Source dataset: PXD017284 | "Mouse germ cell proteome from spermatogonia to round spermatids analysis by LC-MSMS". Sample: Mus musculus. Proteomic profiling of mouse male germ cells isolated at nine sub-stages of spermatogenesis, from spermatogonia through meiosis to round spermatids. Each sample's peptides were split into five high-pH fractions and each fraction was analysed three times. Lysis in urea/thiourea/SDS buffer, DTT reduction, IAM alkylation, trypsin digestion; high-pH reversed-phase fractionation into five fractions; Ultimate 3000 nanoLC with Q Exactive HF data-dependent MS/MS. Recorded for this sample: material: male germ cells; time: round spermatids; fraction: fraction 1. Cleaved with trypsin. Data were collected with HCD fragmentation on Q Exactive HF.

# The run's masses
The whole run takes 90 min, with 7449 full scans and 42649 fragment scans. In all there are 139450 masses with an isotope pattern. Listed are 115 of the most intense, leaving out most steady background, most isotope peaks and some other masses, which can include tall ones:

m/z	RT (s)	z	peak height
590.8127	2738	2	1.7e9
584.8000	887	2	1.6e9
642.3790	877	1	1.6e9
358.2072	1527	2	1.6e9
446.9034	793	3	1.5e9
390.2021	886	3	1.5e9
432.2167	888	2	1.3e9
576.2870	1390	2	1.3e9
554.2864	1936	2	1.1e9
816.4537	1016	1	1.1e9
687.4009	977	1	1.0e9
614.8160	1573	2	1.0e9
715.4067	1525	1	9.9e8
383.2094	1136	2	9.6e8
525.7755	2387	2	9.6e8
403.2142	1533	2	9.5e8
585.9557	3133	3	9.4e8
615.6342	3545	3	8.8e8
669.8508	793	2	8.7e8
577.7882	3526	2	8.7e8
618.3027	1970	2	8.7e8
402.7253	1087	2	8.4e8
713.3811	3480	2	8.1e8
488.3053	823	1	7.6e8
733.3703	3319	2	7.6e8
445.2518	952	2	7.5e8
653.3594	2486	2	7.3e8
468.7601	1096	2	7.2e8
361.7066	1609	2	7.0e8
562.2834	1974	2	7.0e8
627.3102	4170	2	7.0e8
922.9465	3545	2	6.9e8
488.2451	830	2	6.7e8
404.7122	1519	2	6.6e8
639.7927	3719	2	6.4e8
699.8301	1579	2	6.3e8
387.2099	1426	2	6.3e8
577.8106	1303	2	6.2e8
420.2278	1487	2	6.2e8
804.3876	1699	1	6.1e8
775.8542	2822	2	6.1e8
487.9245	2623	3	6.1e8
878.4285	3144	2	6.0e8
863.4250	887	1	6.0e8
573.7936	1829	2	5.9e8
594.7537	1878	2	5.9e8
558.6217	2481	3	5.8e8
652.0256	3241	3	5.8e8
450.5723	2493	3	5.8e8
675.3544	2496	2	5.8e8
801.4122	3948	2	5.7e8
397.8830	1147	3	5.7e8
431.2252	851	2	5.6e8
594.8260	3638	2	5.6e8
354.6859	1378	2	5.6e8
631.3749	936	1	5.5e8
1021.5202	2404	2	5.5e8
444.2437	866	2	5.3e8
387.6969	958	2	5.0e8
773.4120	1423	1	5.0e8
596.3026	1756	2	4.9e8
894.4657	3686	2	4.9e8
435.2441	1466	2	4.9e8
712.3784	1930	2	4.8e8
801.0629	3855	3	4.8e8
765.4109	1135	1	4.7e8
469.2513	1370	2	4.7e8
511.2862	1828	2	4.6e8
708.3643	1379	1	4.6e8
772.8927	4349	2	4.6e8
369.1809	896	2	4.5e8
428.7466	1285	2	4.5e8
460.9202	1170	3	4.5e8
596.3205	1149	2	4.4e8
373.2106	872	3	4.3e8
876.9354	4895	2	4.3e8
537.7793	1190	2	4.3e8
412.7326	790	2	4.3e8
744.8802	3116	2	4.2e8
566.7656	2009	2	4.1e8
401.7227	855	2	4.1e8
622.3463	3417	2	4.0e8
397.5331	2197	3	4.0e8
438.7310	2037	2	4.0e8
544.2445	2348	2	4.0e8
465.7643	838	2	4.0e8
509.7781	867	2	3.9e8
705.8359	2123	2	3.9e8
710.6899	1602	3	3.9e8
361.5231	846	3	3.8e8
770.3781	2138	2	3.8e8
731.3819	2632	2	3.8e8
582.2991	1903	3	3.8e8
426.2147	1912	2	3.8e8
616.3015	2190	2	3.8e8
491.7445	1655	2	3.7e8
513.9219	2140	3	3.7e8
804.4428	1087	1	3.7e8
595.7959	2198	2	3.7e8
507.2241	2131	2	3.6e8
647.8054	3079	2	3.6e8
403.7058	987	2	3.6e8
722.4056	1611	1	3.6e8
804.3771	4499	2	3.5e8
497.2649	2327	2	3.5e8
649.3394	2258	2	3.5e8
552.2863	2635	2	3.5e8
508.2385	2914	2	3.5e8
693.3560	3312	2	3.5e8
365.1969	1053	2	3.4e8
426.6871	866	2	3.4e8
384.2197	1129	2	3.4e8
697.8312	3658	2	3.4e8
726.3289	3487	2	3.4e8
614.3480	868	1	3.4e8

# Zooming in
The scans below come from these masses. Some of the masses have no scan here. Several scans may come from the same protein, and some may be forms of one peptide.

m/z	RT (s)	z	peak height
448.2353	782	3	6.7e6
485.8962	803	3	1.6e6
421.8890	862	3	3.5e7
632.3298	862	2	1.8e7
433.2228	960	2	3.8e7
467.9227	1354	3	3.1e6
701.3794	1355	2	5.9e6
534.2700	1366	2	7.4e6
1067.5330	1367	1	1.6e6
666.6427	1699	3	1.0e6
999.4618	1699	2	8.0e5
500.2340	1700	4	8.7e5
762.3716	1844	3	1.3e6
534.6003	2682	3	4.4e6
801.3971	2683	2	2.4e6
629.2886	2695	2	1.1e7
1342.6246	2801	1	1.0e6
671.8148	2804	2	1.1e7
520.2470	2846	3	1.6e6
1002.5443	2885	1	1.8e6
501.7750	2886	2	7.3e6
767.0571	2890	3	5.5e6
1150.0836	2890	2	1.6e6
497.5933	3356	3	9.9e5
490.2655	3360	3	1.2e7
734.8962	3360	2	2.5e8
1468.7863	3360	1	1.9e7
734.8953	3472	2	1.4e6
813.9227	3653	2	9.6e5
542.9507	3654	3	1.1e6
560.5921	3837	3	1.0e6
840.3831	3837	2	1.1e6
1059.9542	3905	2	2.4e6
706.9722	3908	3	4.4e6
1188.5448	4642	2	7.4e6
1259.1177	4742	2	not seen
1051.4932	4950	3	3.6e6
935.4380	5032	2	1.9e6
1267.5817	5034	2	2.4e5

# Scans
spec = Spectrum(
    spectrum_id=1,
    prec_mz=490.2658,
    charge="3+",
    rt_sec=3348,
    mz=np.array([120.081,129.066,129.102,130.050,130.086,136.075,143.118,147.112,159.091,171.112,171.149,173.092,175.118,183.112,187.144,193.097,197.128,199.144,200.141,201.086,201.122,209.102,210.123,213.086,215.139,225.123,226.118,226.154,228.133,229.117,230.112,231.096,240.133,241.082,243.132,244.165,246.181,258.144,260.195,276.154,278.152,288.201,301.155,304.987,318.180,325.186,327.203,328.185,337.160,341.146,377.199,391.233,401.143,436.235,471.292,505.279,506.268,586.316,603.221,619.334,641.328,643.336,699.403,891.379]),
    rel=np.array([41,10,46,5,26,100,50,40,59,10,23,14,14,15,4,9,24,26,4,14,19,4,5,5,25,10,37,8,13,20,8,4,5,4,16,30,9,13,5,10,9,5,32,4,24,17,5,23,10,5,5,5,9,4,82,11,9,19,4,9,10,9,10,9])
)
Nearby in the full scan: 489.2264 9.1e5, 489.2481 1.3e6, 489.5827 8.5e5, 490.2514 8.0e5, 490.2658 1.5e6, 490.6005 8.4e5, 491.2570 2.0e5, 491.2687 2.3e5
Assigned peaks: y4 (471.292), y1-H2O (129.102), y1 (147.112), b2 (199.144), y1-NH3 (130.086), b3 (328.185), a2 (171.149), y5 (586.316), internal PQV (325.186), y6 (699.403), y2 (246.181), internal DPQ (341.146)
Candidates:
- VVEIEAEIDPQVK, 0.99
Source protein: Nuclear autoantigenic sperm protein (Nasp, Q99MD9)

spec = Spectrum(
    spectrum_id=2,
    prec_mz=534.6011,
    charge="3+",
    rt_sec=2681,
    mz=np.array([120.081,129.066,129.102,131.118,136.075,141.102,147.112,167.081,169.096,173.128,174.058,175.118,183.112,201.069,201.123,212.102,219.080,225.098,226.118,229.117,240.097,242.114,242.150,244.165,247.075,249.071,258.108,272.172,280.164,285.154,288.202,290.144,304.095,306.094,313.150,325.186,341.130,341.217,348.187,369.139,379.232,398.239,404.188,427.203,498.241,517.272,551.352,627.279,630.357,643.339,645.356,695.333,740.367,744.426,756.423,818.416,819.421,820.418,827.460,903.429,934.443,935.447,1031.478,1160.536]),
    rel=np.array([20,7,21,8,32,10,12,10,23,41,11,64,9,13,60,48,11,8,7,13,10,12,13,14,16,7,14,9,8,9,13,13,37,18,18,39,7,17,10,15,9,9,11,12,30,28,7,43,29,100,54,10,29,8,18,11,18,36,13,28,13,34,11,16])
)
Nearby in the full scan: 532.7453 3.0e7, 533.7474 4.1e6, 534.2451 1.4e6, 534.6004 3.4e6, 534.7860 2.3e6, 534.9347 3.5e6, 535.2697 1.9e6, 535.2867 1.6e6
Assigned peaks: y1 (175.118), b2 (201.123), y5 (627.279), a2 (173.128), Y immonium (136.075), y4 (498.241), y6 (740.367), y7 (903.429), y9 (1160.536), y2 (290.144), y3 (427.203), y8 (1031.478), b2-H2O (183.112)
Candidates:
- LSLQEQYLEAHDR, 0.99
Source protein: Nuclear autoantigenic sperm protein (Nasp, Q99MD9)

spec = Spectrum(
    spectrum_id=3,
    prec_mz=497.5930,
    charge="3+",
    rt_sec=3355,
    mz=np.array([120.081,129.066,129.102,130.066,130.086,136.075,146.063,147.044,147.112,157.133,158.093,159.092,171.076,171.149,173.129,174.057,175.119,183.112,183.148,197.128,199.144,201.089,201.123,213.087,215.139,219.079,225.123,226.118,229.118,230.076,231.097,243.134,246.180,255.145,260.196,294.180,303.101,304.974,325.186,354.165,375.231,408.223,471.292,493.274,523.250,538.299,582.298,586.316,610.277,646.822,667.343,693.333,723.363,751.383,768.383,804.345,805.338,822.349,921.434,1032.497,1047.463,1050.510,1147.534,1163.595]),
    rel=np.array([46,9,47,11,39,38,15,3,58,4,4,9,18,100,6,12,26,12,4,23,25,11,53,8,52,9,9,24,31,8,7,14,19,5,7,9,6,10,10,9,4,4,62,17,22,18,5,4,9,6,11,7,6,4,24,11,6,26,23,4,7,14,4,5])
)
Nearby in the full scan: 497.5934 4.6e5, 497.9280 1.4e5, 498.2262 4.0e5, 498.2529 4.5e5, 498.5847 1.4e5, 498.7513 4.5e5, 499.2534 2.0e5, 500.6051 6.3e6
Relative to scan 1, the neutral mass is about 21.98 Da heavier. Recurring here: that scan's b2, y1, y2, y4 and y5.
Assigned peaks: a2 (171.149), y4 (471.292), y1 (147.112), y1-H2O (129.102), y1-NH3 (130.086), b2 (199.144), y2 (246.180), y9 (1050.510), internal PQV (325.186), y11++ (646.822), y10++ (582.298), y10 (1163.595), y9-H2O (1032.497), y5 (586.316)
Candidates:
- VVEIEAEIDPQVK plus a sodium ion in place of a proton (+21.982 Da), site not determined, 0.90
Source protein: Nuclear autoantigenic sperm protein (Nasp, Q99MD9)

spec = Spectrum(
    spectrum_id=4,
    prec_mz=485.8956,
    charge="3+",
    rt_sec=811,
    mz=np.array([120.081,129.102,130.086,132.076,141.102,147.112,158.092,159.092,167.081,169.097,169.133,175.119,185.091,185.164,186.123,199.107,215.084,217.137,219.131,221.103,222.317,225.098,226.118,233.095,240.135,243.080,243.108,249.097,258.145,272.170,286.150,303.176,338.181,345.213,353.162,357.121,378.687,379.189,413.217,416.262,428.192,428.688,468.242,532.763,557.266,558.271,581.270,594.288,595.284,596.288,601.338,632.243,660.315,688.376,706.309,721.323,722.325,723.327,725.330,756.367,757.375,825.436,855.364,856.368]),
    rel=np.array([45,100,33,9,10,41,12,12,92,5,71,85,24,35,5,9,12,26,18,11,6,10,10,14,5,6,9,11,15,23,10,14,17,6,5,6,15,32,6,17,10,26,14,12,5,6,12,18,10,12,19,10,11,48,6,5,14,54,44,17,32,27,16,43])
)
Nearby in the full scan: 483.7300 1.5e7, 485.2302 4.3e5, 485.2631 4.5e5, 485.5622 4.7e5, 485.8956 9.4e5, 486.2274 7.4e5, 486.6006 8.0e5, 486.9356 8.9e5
Assigned peaks: y1 (175.119), y6 (688.376), y7 (825.436), y5 (601.338), y3 (416.262), y2 (303.176), y8-H2O++ (468.242), a2 (233.095), y1-NH3 (158.092), y9-NH3++ (532.763), y2-NH3 (286.150), b2-H2O (243.080), y7++ (413.217), b3-H2O (357.121)
Candidates:
- EMNQQHSGQIQR, 0.99
Source protein: DNA excision repair protein ERCC-5 (Ercc5, P35689)

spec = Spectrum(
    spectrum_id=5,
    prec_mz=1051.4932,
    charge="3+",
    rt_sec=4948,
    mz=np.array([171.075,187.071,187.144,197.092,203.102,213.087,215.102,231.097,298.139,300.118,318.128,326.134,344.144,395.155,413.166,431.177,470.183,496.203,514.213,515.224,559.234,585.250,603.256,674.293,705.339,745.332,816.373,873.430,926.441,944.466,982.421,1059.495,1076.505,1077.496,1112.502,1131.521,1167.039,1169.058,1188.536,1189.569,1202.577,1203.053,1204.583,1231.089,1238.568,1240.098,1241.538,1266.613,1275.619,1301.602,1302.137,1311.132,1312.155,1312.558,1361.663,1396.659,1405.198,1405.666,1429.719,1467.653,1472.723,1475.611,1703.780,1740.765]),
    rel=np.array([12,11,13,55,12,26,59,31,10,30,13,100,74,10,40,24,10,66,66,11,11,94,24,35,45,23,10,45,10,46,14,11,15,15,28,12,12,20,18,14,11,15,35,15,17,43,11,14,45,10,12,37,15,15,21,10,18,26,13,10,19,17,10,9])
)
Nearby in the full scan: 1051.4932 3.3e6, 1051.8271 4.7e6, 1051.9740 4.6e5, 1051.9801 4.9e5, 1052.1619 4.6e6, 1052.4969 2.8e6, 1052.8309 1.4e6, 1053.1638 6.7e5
Assigned peaks: y10 (944.466), y9 (873.430), y7 (705.339), b29-H3PO4++ (1361.663), y12 (1188.536), y14 (1429.719), b23-H2O++ (1131.521), y11 (1059.495), b19++ (926.441)
Candidates:
- ATESTAAAAIAAELVS[+79.9663]ADKIEDAPAPSTSADK, 0.35
- ATES[+79.9663]TAAAAIAAELVSADKIEDAPAPSTSADK, 0.30
- ATEST[+79.9663]AAAAIAAELVSADKIEDAPAPSTSADK, 0.10
- AT[+79.9663]ESTAAAAIAAELVSADKIEDAPAPSTSADK, 0.05
- another sequence or form, 0.20
Positional isomers that this scan does not fully resolve.
Source protein: Nuclear autoantigenic sperm protein (Nasp, Q99MD9), if the peptide is right

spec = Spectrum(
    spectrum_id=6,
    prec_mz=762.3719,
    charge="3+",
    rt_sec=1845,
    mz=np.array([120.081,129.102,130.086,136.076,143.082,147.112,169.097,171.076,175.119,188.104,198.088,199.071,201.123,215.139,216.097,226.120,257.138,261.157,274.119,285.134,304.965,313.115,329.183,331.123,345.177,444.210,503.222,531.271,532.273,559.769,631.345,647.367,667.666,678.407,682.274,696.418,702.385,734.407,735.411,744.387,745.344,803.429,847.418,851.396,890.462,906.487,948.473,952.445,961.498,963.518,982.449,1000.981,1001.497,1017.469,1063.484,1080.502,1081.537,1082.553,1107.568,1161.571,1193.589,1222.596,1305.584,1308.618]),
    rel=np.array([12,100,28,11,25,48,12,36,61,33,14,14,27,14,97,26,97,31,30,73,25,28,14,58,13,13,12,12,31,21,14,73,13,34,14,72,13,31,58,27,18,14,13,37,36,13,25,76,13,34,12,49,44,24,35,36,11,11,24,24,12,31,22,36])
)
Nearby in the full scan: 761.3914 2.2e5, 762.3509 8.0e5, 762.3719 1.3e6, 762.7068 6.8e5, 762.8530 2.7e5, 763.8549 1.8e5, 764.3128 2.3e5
Assigned peaks: y1-H2O (129.102), y1 (147.112), y9 (890.462), y5 (532.273), y1-NH3 (130.086), b10 (948.473), b12-H2O++ (559.769), y3-NH3 (329.183), y6 (631.345), y8 (803.429), b9 (847.418), y4-NH3 (444.210), y10 (961.498), y7 (702.385), b2-NH3 (169.097)
Candidates:
- KGTTTN[+0.9840]ATATSTSTASTAVADAQK, 0.75
- another sequence or form, 0.25
Source protein: SAP30-binding protein (Sap30bp, Q02614), if the peptide is right

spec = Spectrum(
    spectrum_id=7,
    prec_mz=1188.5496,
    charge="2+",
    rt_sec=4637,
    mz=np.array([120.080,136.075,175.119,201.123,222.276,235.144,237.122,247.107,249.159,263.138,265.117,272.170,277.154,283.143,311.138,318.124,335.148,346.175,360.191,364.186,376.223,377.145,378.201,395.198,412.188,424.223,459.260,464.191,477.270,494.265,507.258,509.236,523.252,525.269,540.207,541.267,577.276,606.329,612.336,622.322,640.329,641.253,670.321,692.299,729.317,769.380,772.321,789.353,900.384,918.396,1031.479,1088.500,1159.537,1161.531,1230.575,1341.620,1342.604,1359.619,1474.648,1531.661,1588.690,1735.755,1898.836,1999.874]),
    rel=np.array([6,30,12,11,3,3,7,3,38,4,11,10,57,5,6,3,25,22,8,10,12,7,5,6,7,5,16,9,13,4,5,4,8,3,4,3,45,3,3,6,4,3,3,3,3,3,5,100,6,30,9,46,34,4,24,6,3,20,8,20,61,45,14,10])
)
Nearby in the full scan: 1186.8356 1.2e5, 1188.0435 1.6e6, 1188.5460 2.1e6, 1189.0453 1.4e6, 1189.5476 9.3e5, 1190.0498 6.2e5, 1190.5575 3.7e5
Assigned peaks: -
Candidates: unknown

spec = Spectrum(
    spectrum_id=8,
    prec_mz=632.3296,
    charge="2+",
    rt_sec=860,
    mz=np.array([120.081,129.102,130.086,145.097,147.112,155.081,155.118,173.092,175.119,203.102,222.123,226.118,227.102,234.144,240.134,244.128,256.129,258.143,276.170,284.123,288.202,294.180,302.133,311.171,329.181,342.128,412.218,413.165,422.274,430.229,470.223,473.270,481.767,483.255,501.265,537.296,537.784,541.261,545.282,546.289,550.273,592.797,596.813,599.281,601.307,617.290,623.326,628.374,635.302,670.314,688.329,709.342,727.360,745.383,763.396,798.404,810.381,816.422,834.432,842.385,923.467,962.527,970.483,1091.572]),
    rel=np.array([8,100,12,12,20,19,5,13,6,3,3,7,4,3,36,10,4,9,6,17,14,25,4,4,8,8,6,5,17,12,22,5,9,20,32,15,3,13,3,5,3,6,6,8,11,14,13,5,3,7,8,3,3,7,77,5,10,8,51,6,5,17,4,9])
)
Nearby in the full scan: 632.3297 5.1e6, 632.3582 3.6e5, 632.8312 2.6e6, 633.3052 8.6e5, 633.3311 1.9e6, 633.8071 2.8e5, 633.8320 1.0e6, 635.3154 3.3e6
Assigned peaks: y1-H2O (129.102), y6 (763.396), y7 (834.432), internal EK-H2O (240.134), b5 (501.265), y2 (294.180), internal PEDK (470.223), b5-H2O (483.255), y1 (147.112), b2-H2O (155.081), y8 (962.527), y3 (422.274), b3-H2O (284.123), internal PEDKF (617.290), p-H2O++ (623.326), b2 (173.092), a2 (145.097), b4 (430.229), y1-NH3 (130.086), internal DK (244.128), y8++ (481.767), internal EK (258.143), y9 (1091.572), y7-H2O (816.422), internal EKA (329.181), internal PED (342.128), F immonium (120.081), y6-H2O (745.383), y2-H2O (276.170), y10++ (596.813), b8 (842.385), b4-H2O (412.218), a5 (473.270), internal APED (413.165), y9++ (546.289), internal PE (227.102), internal EKA-H2O (311.171), b9 (970.483), b3 (302.133), b7 (727.360), b10-H2O++ (550.273)
Candidates:
- ATEKAPEDKFK, 0.99
Source protein: Nuclear autoantigenic sperm protein (Nasp, Q99MD9)

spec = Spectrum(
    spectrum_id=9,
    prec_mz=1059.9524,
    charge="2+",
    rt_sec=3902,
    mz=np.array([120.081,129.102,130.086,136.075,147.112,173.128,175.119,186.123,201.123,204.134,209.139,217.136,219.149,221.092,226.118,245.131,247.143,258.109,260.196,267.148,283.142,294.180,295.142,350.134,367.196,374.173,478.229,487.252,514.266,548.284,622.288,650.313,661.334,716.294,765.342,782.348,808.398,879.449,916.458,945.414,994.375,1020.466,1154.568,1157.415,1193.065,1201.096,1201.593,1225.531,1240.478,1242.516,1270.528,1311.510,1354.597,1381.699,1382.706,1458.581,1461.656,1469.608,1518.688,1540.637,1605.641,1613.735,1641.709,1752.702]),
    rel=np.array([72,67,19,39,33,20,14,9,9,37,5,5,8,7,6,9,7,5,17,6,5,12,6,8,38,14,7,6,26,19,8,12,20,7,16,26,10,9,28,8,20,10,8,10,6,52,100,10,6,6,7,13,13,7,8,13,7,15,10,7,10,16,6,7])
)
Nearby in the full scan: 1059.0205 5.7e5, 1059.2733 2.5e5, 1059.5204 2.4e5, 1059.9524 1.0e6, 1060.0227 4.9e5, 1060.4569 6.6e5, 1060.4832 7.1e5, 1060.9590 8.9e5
Assigned peaks: F immonium (120.081), y1-H2O (129.102), Y immonium (136.075), y3 (367.196), y2 (204.134), y1 (147.112), y4 (514.266), y5 (661.334), y1-NH3 (130.086), b7 (765.342), y12 (1469.608), b13 (1458.581), b12 (1311.510), b6 (650.313), b14 (1605.641), y6 (808.398), y10 (1225.531), y2-H2O (186.123), internal YGE (350.134), b15 (1752.702), internal YG (221.092), y13 (1540.637), b4 (478.229), internal FF (295.142), internal FF-CO (267.148), b11 (1240.478), internal GEA (258.109)
Candidates:
- KYGETAN[+0.9840]EC[+57.0215]GEAFFFYGK, 0.99
Source protein: Nuclear autoantigenic sperm protein (Nasp, Q99MD9)

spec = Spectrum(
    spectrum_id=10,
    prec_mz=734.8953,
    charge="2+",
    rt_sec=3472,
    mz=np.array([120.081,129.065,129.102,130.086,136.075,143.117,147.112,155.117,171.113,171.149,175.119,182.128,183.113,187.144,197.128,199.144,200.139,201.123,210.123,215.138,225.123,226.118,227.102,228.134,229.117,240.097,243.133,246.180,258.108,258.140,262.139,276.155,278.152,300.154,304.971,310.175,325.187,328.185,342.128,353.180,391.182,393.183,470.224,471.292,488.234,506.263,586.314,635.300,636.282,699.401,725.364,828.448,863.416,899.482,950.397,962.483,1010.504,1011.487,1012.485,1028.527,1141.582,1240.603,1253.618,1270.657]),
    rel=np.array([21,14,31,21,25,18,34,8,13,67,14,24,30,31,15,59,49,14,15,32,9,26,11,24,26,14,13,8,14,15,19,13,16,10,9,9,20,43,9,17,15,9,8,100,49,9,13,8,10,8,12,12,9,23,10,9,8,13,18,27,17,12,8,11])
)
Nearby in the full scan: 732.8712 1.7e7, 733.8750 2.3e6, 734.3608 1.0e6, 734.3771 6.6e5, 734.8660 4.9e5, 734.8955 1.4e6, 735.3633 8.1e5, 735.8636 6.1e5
The same neutral mass as scan 1, in a different charge state, but 2 min later. The peaks in common include scan 1's b2, b3, y1, y2, y4, y5 and y6.
Assigned peaks: y4 (471.292), a2 (171.149), b2 (199.144), b3 (328.185), y1 (147.112), y1-H2O (129.102), y9 (1028.527), y8 (899.482), y1-NH3 (130.086), internal PQV (325.187), y9-NH3 (1011.487), y5 (586.314), y7 (828.448), y11 (1270.657), b3-H2O (310.175), y6 (699.401), y2 (246.180), y9-H2O (1010.504), y11-NH3 (1253.618)
Candidates:
- VVEIEAEIDPQVK, 0.99
Source protein: Nuclear autoantigenic sperm protein (Nasp, Q99MD9)

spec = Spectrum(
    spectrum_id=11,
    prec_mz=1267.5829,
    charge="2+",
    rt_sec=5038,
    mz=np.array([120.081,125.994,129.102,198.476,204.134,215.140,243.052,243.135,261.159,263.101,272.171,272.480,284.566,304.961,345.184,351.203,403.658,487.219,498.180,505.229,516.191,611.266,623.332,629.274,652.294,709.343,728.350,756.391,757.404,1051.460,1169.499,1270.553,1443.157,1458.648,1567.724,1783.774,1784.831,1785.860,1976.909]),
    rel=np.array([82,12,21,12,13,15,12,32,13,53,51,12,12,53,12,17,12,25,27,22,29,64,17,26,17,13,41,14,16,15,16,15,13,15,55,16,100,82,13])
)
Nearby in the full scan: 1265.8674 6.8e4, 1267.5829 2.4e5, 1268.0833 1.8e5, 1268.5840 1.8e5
Assigned peaks: F immonium (120.081), y14 (1567.724), b2 (243.135), b4-H2O (487.219), b4 (505.229), y1-H2O (129.102), y5 (623.332), b5 (652.294), y16 (1783.774), y10 (1169.499), a2 (215.140), y11 (1270.553)
Candidates:
- ELFDFVTDPSITADNMDAYLEK, 0.90
Source protein: Serine/threonine-protein kinase RIO1 (Riok1, Q922Q2)

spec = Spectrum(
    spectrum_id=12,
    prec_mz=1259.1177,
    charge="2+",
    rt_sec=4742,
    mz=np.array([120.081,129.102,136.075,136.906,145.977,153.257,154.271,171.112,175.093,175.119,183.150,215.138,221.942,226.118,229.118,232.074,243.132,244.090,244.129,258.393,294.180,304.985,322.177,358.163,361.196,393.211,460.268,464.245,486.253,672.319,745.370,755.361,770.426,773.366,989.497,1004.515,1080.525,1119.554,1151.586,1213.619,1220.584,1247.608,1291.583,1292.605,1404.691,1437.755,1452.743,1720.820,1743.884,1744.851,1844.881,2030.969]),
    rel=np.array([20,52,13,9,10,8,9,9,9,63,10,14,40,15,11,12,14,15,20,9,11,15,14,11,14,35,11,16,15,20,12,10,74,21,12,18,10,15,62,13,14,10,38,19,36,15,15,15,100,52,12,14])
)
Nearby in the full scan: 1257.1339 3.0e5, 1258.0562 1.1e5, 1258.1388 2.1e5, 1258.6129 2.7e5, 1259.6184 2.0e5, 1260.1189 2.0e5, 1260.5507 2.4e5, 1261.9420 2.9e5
Assigned peaks: y15 (1743.884), y1 (175.119), y12 (1404.691), b7 (773.366), b6 (672.319), y8 (1004.515), b4 (486.253), y9 (1119.554), a2 (215.138), y2 (361.196), b2 (243.132), y18 (2030.969), a7 (745.370), y3 (460.268), b3 (358.163), b7-H2O (755.361)
Candidates:
- LEDKGETPLELGDDC[+57.0215]SLALVWR selected as M+1, 0.99
Source protein: Ubiquitin carboxyl-terminal hydrolase 19 (Usp19, Q3UJD6)

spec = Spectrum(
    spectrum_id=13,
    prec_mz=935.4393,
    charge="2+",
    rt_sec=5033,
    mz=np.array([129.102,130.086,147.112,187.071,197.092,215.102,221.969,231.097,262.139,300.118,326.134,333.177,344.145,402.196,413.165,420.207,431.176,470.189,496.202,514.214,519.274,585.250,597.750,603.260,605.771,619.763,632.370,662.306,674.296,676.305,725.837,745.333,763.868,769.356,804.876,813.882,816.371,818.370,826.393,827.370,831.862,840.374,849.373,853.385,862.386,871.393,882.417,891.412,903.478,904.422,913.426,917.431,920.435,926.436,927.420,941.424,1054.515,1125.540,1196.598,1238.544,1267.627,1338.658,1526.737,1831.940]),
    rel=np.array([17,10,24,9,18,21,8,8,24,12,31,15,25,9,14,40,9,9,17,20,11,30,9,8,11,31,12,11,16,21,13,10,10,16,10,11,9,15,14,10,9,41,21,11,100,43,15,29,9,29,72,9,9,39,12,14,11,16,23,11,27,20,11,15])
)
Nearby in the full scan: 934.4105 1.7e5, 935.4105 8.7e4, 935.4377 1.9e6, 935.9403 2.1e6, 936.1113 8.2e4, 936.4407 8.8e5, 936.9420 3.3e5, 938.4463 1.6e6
Assigned peaks: y4 (420.207), p-H2O++ (926.436), y18-NH3++ (891.412), y2 (262.139), y1 (147.112), y1-H2O (129.102), y3 (333.177), y6 (632.370), b13 (1238.544), y5 (519.274), y1-NH3 (130.086), y4-H2O (402.196), y9 (903.478)
Candidates:
- ATES[+79.9663]TAAAAIAAELVSADK, 0.45
- ATEST[+79.9663]AAAAIAAELVSADK, 0.20
- AT[+79.9663]ESTAAAAIAAELVSADK, 0.10
- another sequence or form, 0.25
Positional isomers that this scan does not fully resolve.
Source protein: Nuclear autoantigenic sperm protein (Nasp, Q99MD9), if the peptide is right

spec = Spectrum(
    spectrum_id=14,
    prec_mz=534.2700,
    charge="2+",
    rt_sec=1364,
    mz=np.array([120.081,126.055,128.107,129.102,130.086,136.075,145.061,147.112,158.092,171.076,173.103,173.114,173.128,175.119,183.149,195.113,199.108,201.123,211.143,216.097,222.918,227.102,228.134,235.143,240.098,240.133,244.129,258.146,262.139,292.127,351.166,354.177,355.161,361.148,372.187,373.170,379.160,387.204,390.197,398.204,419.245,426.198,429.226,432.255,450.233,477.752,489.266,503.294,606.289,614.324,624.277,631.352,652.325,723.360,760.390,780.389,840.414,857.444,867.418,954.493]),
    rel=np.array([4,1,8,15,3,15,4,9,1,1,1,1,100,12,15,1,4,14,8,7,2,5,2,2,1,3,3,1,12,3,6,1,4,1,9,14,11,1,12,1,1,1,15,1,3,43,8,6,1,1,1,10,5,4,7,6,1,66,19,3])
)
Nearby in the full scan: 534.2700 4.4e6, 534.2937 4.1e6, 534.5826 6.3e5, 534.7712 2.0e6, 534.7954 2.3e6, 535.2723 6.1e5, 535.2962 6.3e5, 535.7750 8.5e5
Assigned peaks: a2 (173.128), y8 (867.418), Y immonium (136.075), y1-H2O (129.102), y3-NH3 (373.170), b2 (201.123), y3 (390.197), y2 (262.139), internal SGAY (379.160), y1 (147.112), y3-H2O (372.187), y4 (489.266), internal SGA (216.097), y7 (780.389), y5 (652.325), y6 (723.360), internal SG (145.061), y2-H2O (244.129), y1-NH3 (130.086), internal GAY (292.127), internal ISG-H2O (240.133), internal VQ (228.134), internal ISG (258.146), b5-H2O (398.204)
Candidates:
- SISGAYVQN[+0.9840]K, 0.99
Source protein: Nuclear autoantigenic sperm protein (Nasp, Q99MD9)

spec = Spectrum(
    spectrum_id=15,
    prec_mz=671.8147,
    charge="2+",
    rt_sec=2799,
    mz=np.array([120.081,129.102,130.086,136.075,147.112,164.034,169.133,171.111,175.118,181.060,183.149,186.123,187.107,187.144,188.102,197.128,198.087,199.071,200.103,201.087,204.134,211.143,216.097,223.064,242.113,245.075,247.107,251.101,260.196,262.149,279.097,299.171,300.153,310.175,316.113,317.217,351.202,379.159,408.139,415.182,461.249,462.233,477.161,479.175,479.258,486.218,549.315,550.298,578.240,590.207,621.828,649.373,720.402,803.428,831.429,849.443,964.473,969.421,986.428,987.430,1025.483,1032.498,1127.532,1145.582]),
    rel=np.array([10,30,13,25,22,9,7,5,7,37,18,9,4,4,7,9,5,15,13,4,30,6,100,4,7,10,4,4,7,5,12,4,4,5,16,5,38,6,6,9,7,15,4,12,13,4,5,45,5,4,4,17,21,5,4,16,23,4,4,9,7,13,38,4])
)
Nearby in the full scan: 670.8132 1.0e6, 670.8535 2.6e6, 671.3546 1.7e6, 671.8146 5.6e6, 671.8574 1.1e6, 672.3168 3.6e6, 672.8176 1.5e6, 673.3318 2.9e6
Assigned peaks: b2 (216.097), y5 (550.298), y10 (1127.532), y3 (351.202), y2 (204.134), y1-H2O (129.102), Y immonium (136.075), y9 (964.473), y1 (147.112), y7 (720.402), internal DEA (316.113), y8 (849.443), y4-NH3 (462.233), b2-NH3 (199.071), y1-NH3 (130.086), internal AQ (200.103), y4 (479.258), internal YD (279.097), internal YDEA (479.175), internal DE (245.075), F immonium (120.081), internal DEAV (415.182), y2-H2O (186.123), a2 (188.102), y4-H2O (461.249), b3 (379.159), internal YDE (408.139), internal AV (171.111), b2-H2O (198.087), internal EA (201.087), y8-H2O (831.429), b4-NH3 (477.161), internal YD-CO (251.101), internal VAQ (299.171), y2-NH3 (187.107), internal EAV (300.153)
Candidates:
- SQYDEAVAQFGK, 0.99
Source protein: Nuclear autoantigenic sperm protein (Nasp, Q99MD9)

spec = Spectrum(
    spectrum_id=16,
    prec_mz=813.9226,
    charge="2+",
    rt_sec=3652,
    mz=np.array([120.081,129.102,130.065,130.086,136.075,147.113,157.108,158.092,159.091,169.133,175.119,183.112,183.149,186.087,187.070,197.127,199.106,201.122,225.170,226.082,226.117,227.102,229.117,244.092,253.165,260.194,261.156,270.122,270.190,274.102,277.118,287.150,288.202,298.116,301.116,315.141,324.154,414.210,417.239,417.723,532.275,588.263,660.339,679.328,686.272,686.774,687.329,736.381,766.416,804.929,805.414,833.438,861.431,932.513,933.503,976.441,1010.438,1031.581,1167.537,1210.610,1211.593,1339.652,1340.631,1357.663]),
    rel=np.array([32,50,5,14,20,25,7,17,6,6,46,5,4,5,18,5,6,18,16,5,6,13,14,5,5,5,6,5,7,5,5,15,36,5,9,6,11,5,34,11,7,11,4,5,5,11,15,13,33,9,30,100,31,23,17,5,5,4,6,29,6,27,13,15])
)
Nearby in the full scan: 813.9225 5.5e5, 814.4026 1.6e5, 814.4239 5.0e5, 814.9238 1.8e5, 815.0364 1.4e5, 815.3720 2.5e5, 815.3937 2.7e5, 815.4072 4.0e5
Assigned peaks: y1 (175.119), y2 (288.202), y3 (417.239), b7 (766.416), y7 (861.431), p-NH3++ (805.414), b11 (1210.610), b12 (1339.652), y1-NH3 (158.092), y12 (1357.663), y12-NH3 (1340.631), p-H2O++ (804.929), y4 (532.275), b2 (270.190), y1-H2O (157.108), y8 (976.441), b2-NH3 (253.165), y12++ (679.328)
Candidates:
- RLPNIGDLSEDEIR, 0.98
Source protein: RIKEN cDNA 1700029H14 gene (1700029H14Rik, E9PY36)

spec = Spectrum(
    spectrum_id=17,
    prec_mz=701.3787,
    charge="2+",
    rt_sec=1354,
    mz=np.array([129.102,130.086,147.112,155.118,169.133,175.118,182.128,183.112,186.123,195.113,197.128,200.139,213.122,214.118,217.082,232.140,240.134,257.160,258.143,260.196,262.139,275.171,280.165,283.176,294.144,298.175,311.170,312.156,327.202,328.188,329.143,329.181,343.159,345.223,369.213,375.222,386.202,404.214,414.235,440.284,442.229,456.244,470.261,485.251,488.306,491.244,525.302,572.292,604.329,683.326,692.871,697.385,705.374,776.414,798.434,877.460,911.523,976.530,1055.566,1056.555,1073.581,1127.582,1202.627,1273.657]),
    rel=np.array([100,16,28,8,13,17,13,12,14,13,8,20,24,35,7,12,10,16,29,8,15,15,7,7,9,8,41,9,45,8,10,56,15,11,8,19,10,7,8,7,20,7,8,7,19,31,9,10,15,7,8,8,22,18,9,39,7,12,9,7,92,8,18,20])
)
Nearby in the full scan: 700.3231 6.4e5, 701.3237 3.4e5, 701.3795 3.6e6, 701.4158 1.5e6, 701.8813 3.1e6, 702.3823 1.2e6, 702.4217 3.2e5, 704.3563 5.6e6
Assigned peaks: y1-H2O (129.102), y10 (1073.581), b3 (329.181), b3-H2O (311.170), y8 (877.460), y4 (491.244), y2-NH3 (258.143), y1 (147.112), y6 (705.374), b2 (200.139), y12 (1273.657), y11 (1202.627), y7 (776.414), y2-H2O (257.160), y1-NH3 (130.086), y2 (275.171), y5 (604.329), internal PV-CO (169.133), b2-H2O (182.128), b2-NH3 (183.112), y9 (976.530), y3-H2O (386.202), b8 (798.434), y10-H2O (1055.566), b3-NH3 (312.156), b5 (525.302), internal PV (197.128), b7 (697.385), p-NH3++ (692.871), b11 (1127.582), internal PVT (298.175), internal PVTAT (470.261), internal PVTA (369.213), internal SE (217.082), y10-NH3 (1056.555), b9 (911.523), internal PVT-H2O (280.165), y3 (404.214)
Candidates:
- KAEPVTATLSEQK, 0.99
Source protein: Alpha/beta-tubulin-N-acetyltransferase 9 (Nat9, Q3UG98)

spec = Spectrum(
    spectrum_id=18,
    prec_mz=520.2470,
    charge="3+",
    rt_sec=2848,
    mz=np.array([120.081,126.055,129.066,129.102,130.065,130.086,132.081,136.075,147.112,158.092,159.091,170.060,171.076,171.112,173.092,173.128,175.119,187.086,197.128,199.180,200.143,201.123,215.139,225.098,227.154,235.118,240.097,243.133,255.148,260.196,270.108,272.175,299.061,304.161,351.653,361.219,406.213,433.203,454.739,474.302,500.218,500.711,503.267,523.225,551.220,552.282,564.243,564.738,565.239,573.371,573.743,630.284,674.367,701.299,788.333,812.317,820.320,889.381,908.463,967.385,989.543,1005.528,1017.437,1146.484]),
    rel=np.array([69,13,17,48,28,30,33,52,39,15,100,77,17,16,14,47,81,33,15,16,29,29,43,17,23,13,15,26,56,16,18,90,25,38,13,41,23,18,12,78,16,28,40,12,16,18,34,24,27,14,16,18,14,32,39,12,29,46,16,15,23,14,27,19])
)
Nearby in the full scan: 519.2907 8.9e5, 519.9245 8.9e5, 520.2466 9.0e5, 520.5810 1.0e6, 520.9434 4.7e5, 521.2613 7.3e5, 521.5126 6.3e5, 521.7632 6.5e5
Assigned peaks: W immonium (159.091), a2 (272.175), y1 (175.119), y7 (889.381), y6 (788.333), y2 (304.161), y4 (564.243), y5 (701.299), y8-NH3++ (500.711), y8 (1017.437), y9-H2O++ M+1 (565.239), y9-H2O++ (564.738), y9 (1146.484), y10++ (630.284), y3 (433.203), y8-H2O++ (500.218), y9++ (573.743), y1-NH3 (158.092)
Candidates:
- WILEQTSHMEER, 0.99
Source protein: Alpha/beta-tubulin-N-acetyltransferase 9 (Nat9, Q3UG98)

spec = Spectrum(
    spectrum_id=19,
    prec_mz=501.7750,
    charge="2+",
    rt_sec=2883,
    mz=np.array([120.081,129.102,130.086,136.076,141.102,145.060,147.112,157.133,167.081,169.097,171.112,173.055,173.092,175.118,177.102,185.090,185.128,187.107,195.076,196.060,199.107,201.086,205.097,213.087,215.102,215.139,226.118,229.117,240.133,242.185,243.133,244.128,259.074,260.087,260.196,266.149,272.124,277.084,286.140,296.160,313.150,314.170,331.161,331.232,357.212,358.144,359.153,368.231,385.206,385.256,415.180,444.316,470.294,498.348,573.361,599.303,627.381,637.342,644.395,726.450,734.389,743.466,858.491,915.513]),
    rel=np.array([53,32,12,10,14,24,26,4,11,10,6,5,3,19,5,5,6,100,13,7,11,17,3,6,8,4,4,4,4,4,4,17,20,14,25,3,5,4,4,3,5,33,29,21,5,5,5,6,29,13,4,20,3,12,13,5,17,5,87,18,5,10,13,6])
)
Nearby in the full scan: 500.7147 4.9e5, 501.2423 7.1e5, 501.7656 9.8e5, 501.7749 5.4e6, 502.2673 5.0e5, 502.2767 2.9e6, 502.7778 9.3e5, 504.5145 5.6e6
Assigned peaks: y6 (644.395), internal AEL (314.170), y1-H2O (129.102), internal AELA (385.206), a4 (331.161), y1 (147.112), y2 (260.196), b2 (145.060), y3 (331.232), y4 (444.316), b3 (260.087), y5 (573.361), y8 (858.491), y1-NH3 (130.086), y7 (743.466), y9 (915.513), internal GN[+0.9840]V (272.124), b4 (359.153), internal N[+0.9840]VA (286.140), y2-H2O (242.185), internal N[+0.9840]VAE (415.180), internal AEL-H2O (296.160)
Candidates:
- SGN[+0.9840]VAELALK, 0.99
Source protein: Nuclear autoantigenic sperm protein (Nasp, Q99MD9)

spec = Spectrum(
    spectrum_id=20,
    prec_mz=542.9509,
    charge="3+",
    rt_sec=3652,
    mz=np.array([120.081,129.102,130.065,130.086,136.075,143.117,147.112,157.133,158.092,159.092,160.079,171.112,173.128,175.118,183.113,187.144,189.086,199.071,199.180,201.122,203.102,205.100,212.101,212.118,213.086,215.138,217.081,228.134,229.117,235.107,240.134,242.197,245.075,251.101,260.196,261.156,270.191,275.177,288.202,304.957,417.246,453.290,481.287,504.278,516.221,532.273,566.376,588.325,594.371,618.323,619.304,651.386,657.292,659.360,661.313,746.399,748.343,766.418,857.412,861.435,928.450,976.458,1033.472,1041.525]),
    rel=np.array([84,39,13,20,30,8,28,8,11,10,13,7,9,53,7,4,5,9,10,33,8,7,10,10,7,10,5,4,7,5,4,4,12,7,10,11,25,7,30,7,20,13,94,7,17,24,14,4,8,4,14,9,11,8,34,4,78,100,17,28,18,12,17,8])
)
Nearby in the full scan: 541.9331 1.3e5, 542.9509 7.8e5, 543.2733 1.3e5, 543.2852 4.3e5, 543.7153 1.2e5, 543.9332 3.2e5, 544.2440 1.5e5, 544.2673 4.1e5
Same neutral mass as scan 16, at another charge and at about the same time. Shared peaks include that scan's b2, b7, y1, y2, y3, y4, y7 and y8.
Assigned peaks: b7 (766.418), b4 (481.287), y6 (748.343), y1 (175.118), y5 (661.313), internal LS (201.122), y2 (288.202), y7 (861.435), b2 (270.191), y4 (532.273), y3 (417.246), y9 (1033.472), a5 (566.376), a4 (453.290), y8 (976.458), internal ED (245.075), y1-NH3 (158.092), internal PN (212.101), internal SE-H2O (199.071), b6 (651.386), internal LS-CO (173.128), b5 (594.371), internal IG-CO (143.117), internal IG (171.112), internal LS-H2O (183.113), internal DL (229.117), internal SE (217.081), internal SE-CO (189.086), a2 (242.197), internal NI (228.134)
Candidates:
- RLPNIGDLSEDEIR, 0.99
Source protein: RIKEN cDNA 1700029H14 gene (1700029H14Rik, E9PY36)
Probably co-isolated: MTENLLASLSEHER/3 at m/z 543.93, with y5 (657.292), y7 (857.412), y8 (928.450), y9 (1041.525)

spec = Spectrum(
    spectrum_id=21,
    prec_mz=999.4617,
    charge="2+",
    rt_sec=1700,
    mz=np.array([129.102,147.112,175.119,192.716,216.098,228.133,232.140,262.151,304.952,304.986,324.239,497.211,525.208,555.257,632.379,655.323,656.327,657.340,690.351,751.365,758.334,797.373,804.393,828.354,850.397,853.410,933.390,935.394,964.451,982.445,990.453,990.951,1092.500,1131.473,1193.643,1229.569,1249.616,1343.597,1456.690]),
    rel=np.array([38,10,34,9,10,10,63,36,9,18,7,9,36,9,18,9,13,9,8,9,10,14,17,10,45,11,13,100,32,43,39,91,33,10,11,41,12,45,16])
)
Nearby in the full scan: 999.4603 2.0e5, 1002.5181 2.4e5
Assigned peaks: p-NH3++ (990.951), y7 (850.397), y11 (1343.597), y10 (1229.569), p-H2O++ (990.453), y2 (262.151), b4-NH3 (525.208), y1 (175.119), y9 (1092.500), y8 (964.451), y12 (1456.690), y13++ (797.373), internal LN (228.133), internal NT (216.098), b6-H2O (751.365), b5 (655.323)
Candidates:
- QFEHLNHQNPNTFESR, 0.99
Source protein: Nucleobindin-2 (Nucb2, P81117)

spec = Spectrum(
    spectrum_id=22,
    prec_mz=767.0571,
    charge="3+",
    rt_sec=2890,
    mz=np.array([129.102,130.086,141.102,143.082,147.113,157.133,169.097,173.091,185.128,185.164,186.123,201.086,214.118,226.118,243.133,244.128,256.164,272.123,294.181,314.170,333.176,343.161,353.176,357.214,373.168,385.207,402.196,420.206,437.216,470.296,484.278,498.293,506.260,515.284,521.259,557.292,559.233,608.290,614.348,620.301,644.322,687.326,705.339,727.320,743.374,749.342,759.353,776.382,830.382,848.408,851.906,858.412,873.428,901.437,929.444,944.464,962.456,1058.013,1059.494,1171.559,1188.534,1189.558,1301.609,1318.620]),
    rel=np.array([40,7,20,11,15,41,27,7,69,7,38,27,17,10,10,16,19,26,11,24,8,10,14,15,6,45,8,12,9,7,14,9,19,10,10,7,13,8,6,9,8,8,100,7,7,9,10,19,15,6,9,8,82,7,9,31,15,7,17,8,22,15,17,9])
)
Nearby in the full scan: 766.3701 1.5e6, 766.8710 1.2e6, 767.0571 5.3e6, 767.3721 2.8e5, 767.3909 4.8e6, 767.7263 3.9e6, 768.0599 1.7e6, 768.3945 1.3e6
Assigned peaks: y7 (705.339), y9 (873.428), b2 (185.128), b4 (385.207), a2 (157.133), y1-H2O (129.102), y10 (944.464), internal AE (201.086), internal AP (169.097), internal AAE (272.123), internal AEL (314.170), y12 (1188.534), internal AP-CO (141.102), b3 (256.164), y8 (776.382), y13 (1301.609), y11 (1059.494), y2-H2O (244.128), a4 (357.214), y1 (147.113), y7++ (353.176), internal PSTSAD (559.233), y4 (420.206), internal AA (143.082), y8-NH3 (759.353), internal EL (243.133), y5 (521.259), b5 (498.293), y9++ (437.216), y17++ (851.906), y4-H2O (402.196), y7-H2O (687.326), y3 (333.176), y6 (608.290), y18++ (901.437), y1-NH3 (130.086), y21++ (1058.013), internal AE-CO (173.091), a5 (470.296), internal VSAD (373.168)
Candidates:
- IAAELVSADKIEDAPAPSTSADK, 0.99
Source protein: Nuclear autoantigenic sperm protein (Nasp, Q99MD9)

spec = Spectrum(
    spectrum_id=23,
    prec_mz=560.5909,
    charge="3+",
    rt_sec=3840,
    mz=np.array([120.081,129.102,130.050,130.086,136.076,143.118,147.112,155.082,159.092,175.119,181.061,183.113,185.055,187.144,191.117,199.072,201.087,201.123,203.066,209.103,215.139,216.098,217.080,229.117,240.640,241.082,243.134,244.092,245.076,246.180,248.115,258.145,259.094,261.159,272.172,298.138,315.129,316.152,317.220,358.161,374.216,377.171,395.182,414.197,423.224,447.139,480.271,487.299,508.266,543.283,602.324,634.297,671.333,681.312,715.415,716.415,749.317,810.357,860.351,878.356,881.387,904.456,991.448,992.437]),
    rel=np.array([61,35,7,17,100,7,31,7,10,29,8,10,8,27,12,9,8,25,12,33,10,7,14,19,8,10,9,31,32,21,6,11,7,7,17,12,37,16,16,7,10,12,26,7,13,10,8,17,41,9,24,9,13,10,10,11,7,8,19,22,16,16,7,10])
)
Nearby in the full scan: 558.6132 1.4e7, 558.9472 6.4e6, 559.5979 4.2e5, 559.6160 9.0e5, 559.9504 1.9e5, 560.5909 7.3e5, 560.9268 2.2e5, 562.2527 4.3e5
Assigned peaks: Y immonium (136.076), F immonium (120.081), b4 (508.266), y1-H2O (129.102), b2 (209.103), y1 (147.112), b3 (395.182), y1-NH3 (130.086), y7 (881.387), b5 (671.333), y3 (423.224), b3-H2O (377.171), y2-H2O (258.145), y5 (681.312), W immonium (159.092), y10-H2O++ (634.297), y6 (810.357), a4 (480.271)
Candidates:
- HAWLYQAEEEFEK, 0.99
Source protein: Splicing factor ESS-2 homolog (Ess2, O70279)

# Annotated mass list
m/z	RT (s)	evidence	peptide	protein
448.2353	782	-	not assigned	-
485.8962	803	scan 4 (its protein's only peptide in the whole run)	EMNQQHSGQIQR	Ercc5 (rests on one peptide)
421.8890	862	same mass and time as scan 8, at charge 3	ATEKAPEDKFK	Nasp
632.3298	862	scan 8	ATEKAPEDKFK	Nasp
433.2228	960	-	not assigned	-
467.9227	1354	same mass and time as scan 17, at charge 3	KAEPVTATLSEQK	Nat9
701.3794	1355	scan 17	KAEPVTATLSEQK	Nat9
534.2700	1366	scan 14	SISGAYVQN[+0.9840]K	Nasp
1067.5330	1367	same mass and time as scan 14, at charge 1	SISGAYVQN[+0.9840]K	Nasp
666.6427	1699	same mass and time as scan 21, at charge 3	QFEHLNHQNPNTFESR	Nucb2
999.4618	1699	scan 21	QFEHLNHQNPNTFESR	Nucb2
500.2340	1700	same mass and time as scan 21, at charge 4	QFEHLNHQNPNTFESR	Nucb2
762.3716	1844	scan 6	KGTTTN[+0.9840]ATATSTSTASTAVADAQK (uncertain)	Sap30bp, if the peptide is right
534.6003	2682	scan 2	LSLQEQYLEAHDR	Nasp
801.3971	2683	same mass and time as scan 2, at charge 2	LSLQEQYLEAHDR	Nasp
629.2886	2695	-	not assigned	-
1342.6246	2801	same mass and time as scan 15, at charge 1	SQYDEAVAQFGK	Nasp
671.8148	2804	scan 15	SQYDEAVAQFGK	Nasp
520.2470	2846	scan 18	WILEQTSHMEER	Nat9
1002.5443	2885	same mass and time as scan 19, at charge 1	SGN[+0.9840]VAELALK	Nasp
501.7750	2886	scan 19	SGN[+0.9840]VAELALK	Nasp
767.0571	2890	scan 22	IAAELVSADKIEDAPAPSTSADK	Nasp
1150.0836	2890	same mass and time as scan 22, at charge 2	IAAELVSADKIEDAPAPSTSADK	Nasp
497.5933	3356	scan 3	VVEIEAEIDPQVK with a sodium ion in place of a proton (+21.982 Da) (unlocalised)	Nasp
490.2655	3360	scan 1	VVEIEAEIDPQVK	Nasp
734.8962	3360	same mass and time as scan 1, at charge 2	VVEIEAEIDPQVK	Nasp
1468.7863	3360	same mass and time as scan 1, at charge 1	VVEIEAEIDPQVK	Nasp
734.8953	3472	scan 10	VVEIEAEIDPQVK	Nasp
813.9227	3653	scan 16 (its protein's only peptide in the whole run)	RLPNIGDLSEDEIR	RIKEN cDNA 1700029H14 gene (E9PY36) (rests on one peptide)
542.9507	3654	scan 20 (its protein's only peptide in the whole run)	RLPNIGDLSEDEIR	RIKEN cDNA 1700029H14 gene (E9PY36) (rests on one peptide)
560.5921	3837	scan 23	HAWLYQAEEEFEK	Ess2
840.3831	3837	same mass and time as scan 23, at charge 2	HAWLYQAEEEFEK	Ess2
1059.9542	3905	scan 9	KYGETAN[+0.9840]EC[+57.0215]GEAFFFYGK	Nasp
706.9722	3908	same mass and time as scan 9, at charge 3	KYGETAN[+0.9840]EC[+57.0215]GEAFFFYGK	Nasp
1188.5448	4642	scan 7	not assigned	-
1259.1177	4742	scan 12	LEDKGETPLELGDDC[+57.0215]SLALVWR selected as M+1	Usp19
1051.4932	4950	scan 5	ATESTAAAAIAAELVS[+79.9663]ADKIEDAPAPSTSADK (only a guess)	Nasp, if the peptide is right
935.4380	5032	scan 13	ATES[+79.9663]TAAAAIAAELVSADK (only a guess)	Nasp, if the peptide is right
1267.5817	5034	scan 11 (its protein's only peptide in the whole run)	ELFDFVTDPSITADNMDAYLEK	Riok1 (rests on one peptide)

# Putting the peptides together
- Scans 1, 2, 3, 8, 9, 10, 14, 15, 19 and 22: 8 peptides of Nuclear autoantigenic sperm protein (Nasp, Q99MD9). These scans cover residues 11-33, 76-93, 242-251, 291-303, 433-443, 555-567, 584-595 and 648-657 of its 773 residues. Scans 5 and 13 may belong here too.
- Scans 17 and 18: 2 peptides of Alpha/beta-tubulin-N-acetyltransferase 9 (Nat9, Q3UG98). These scans cover residues 185-196 and 202-214 of its 241 residues.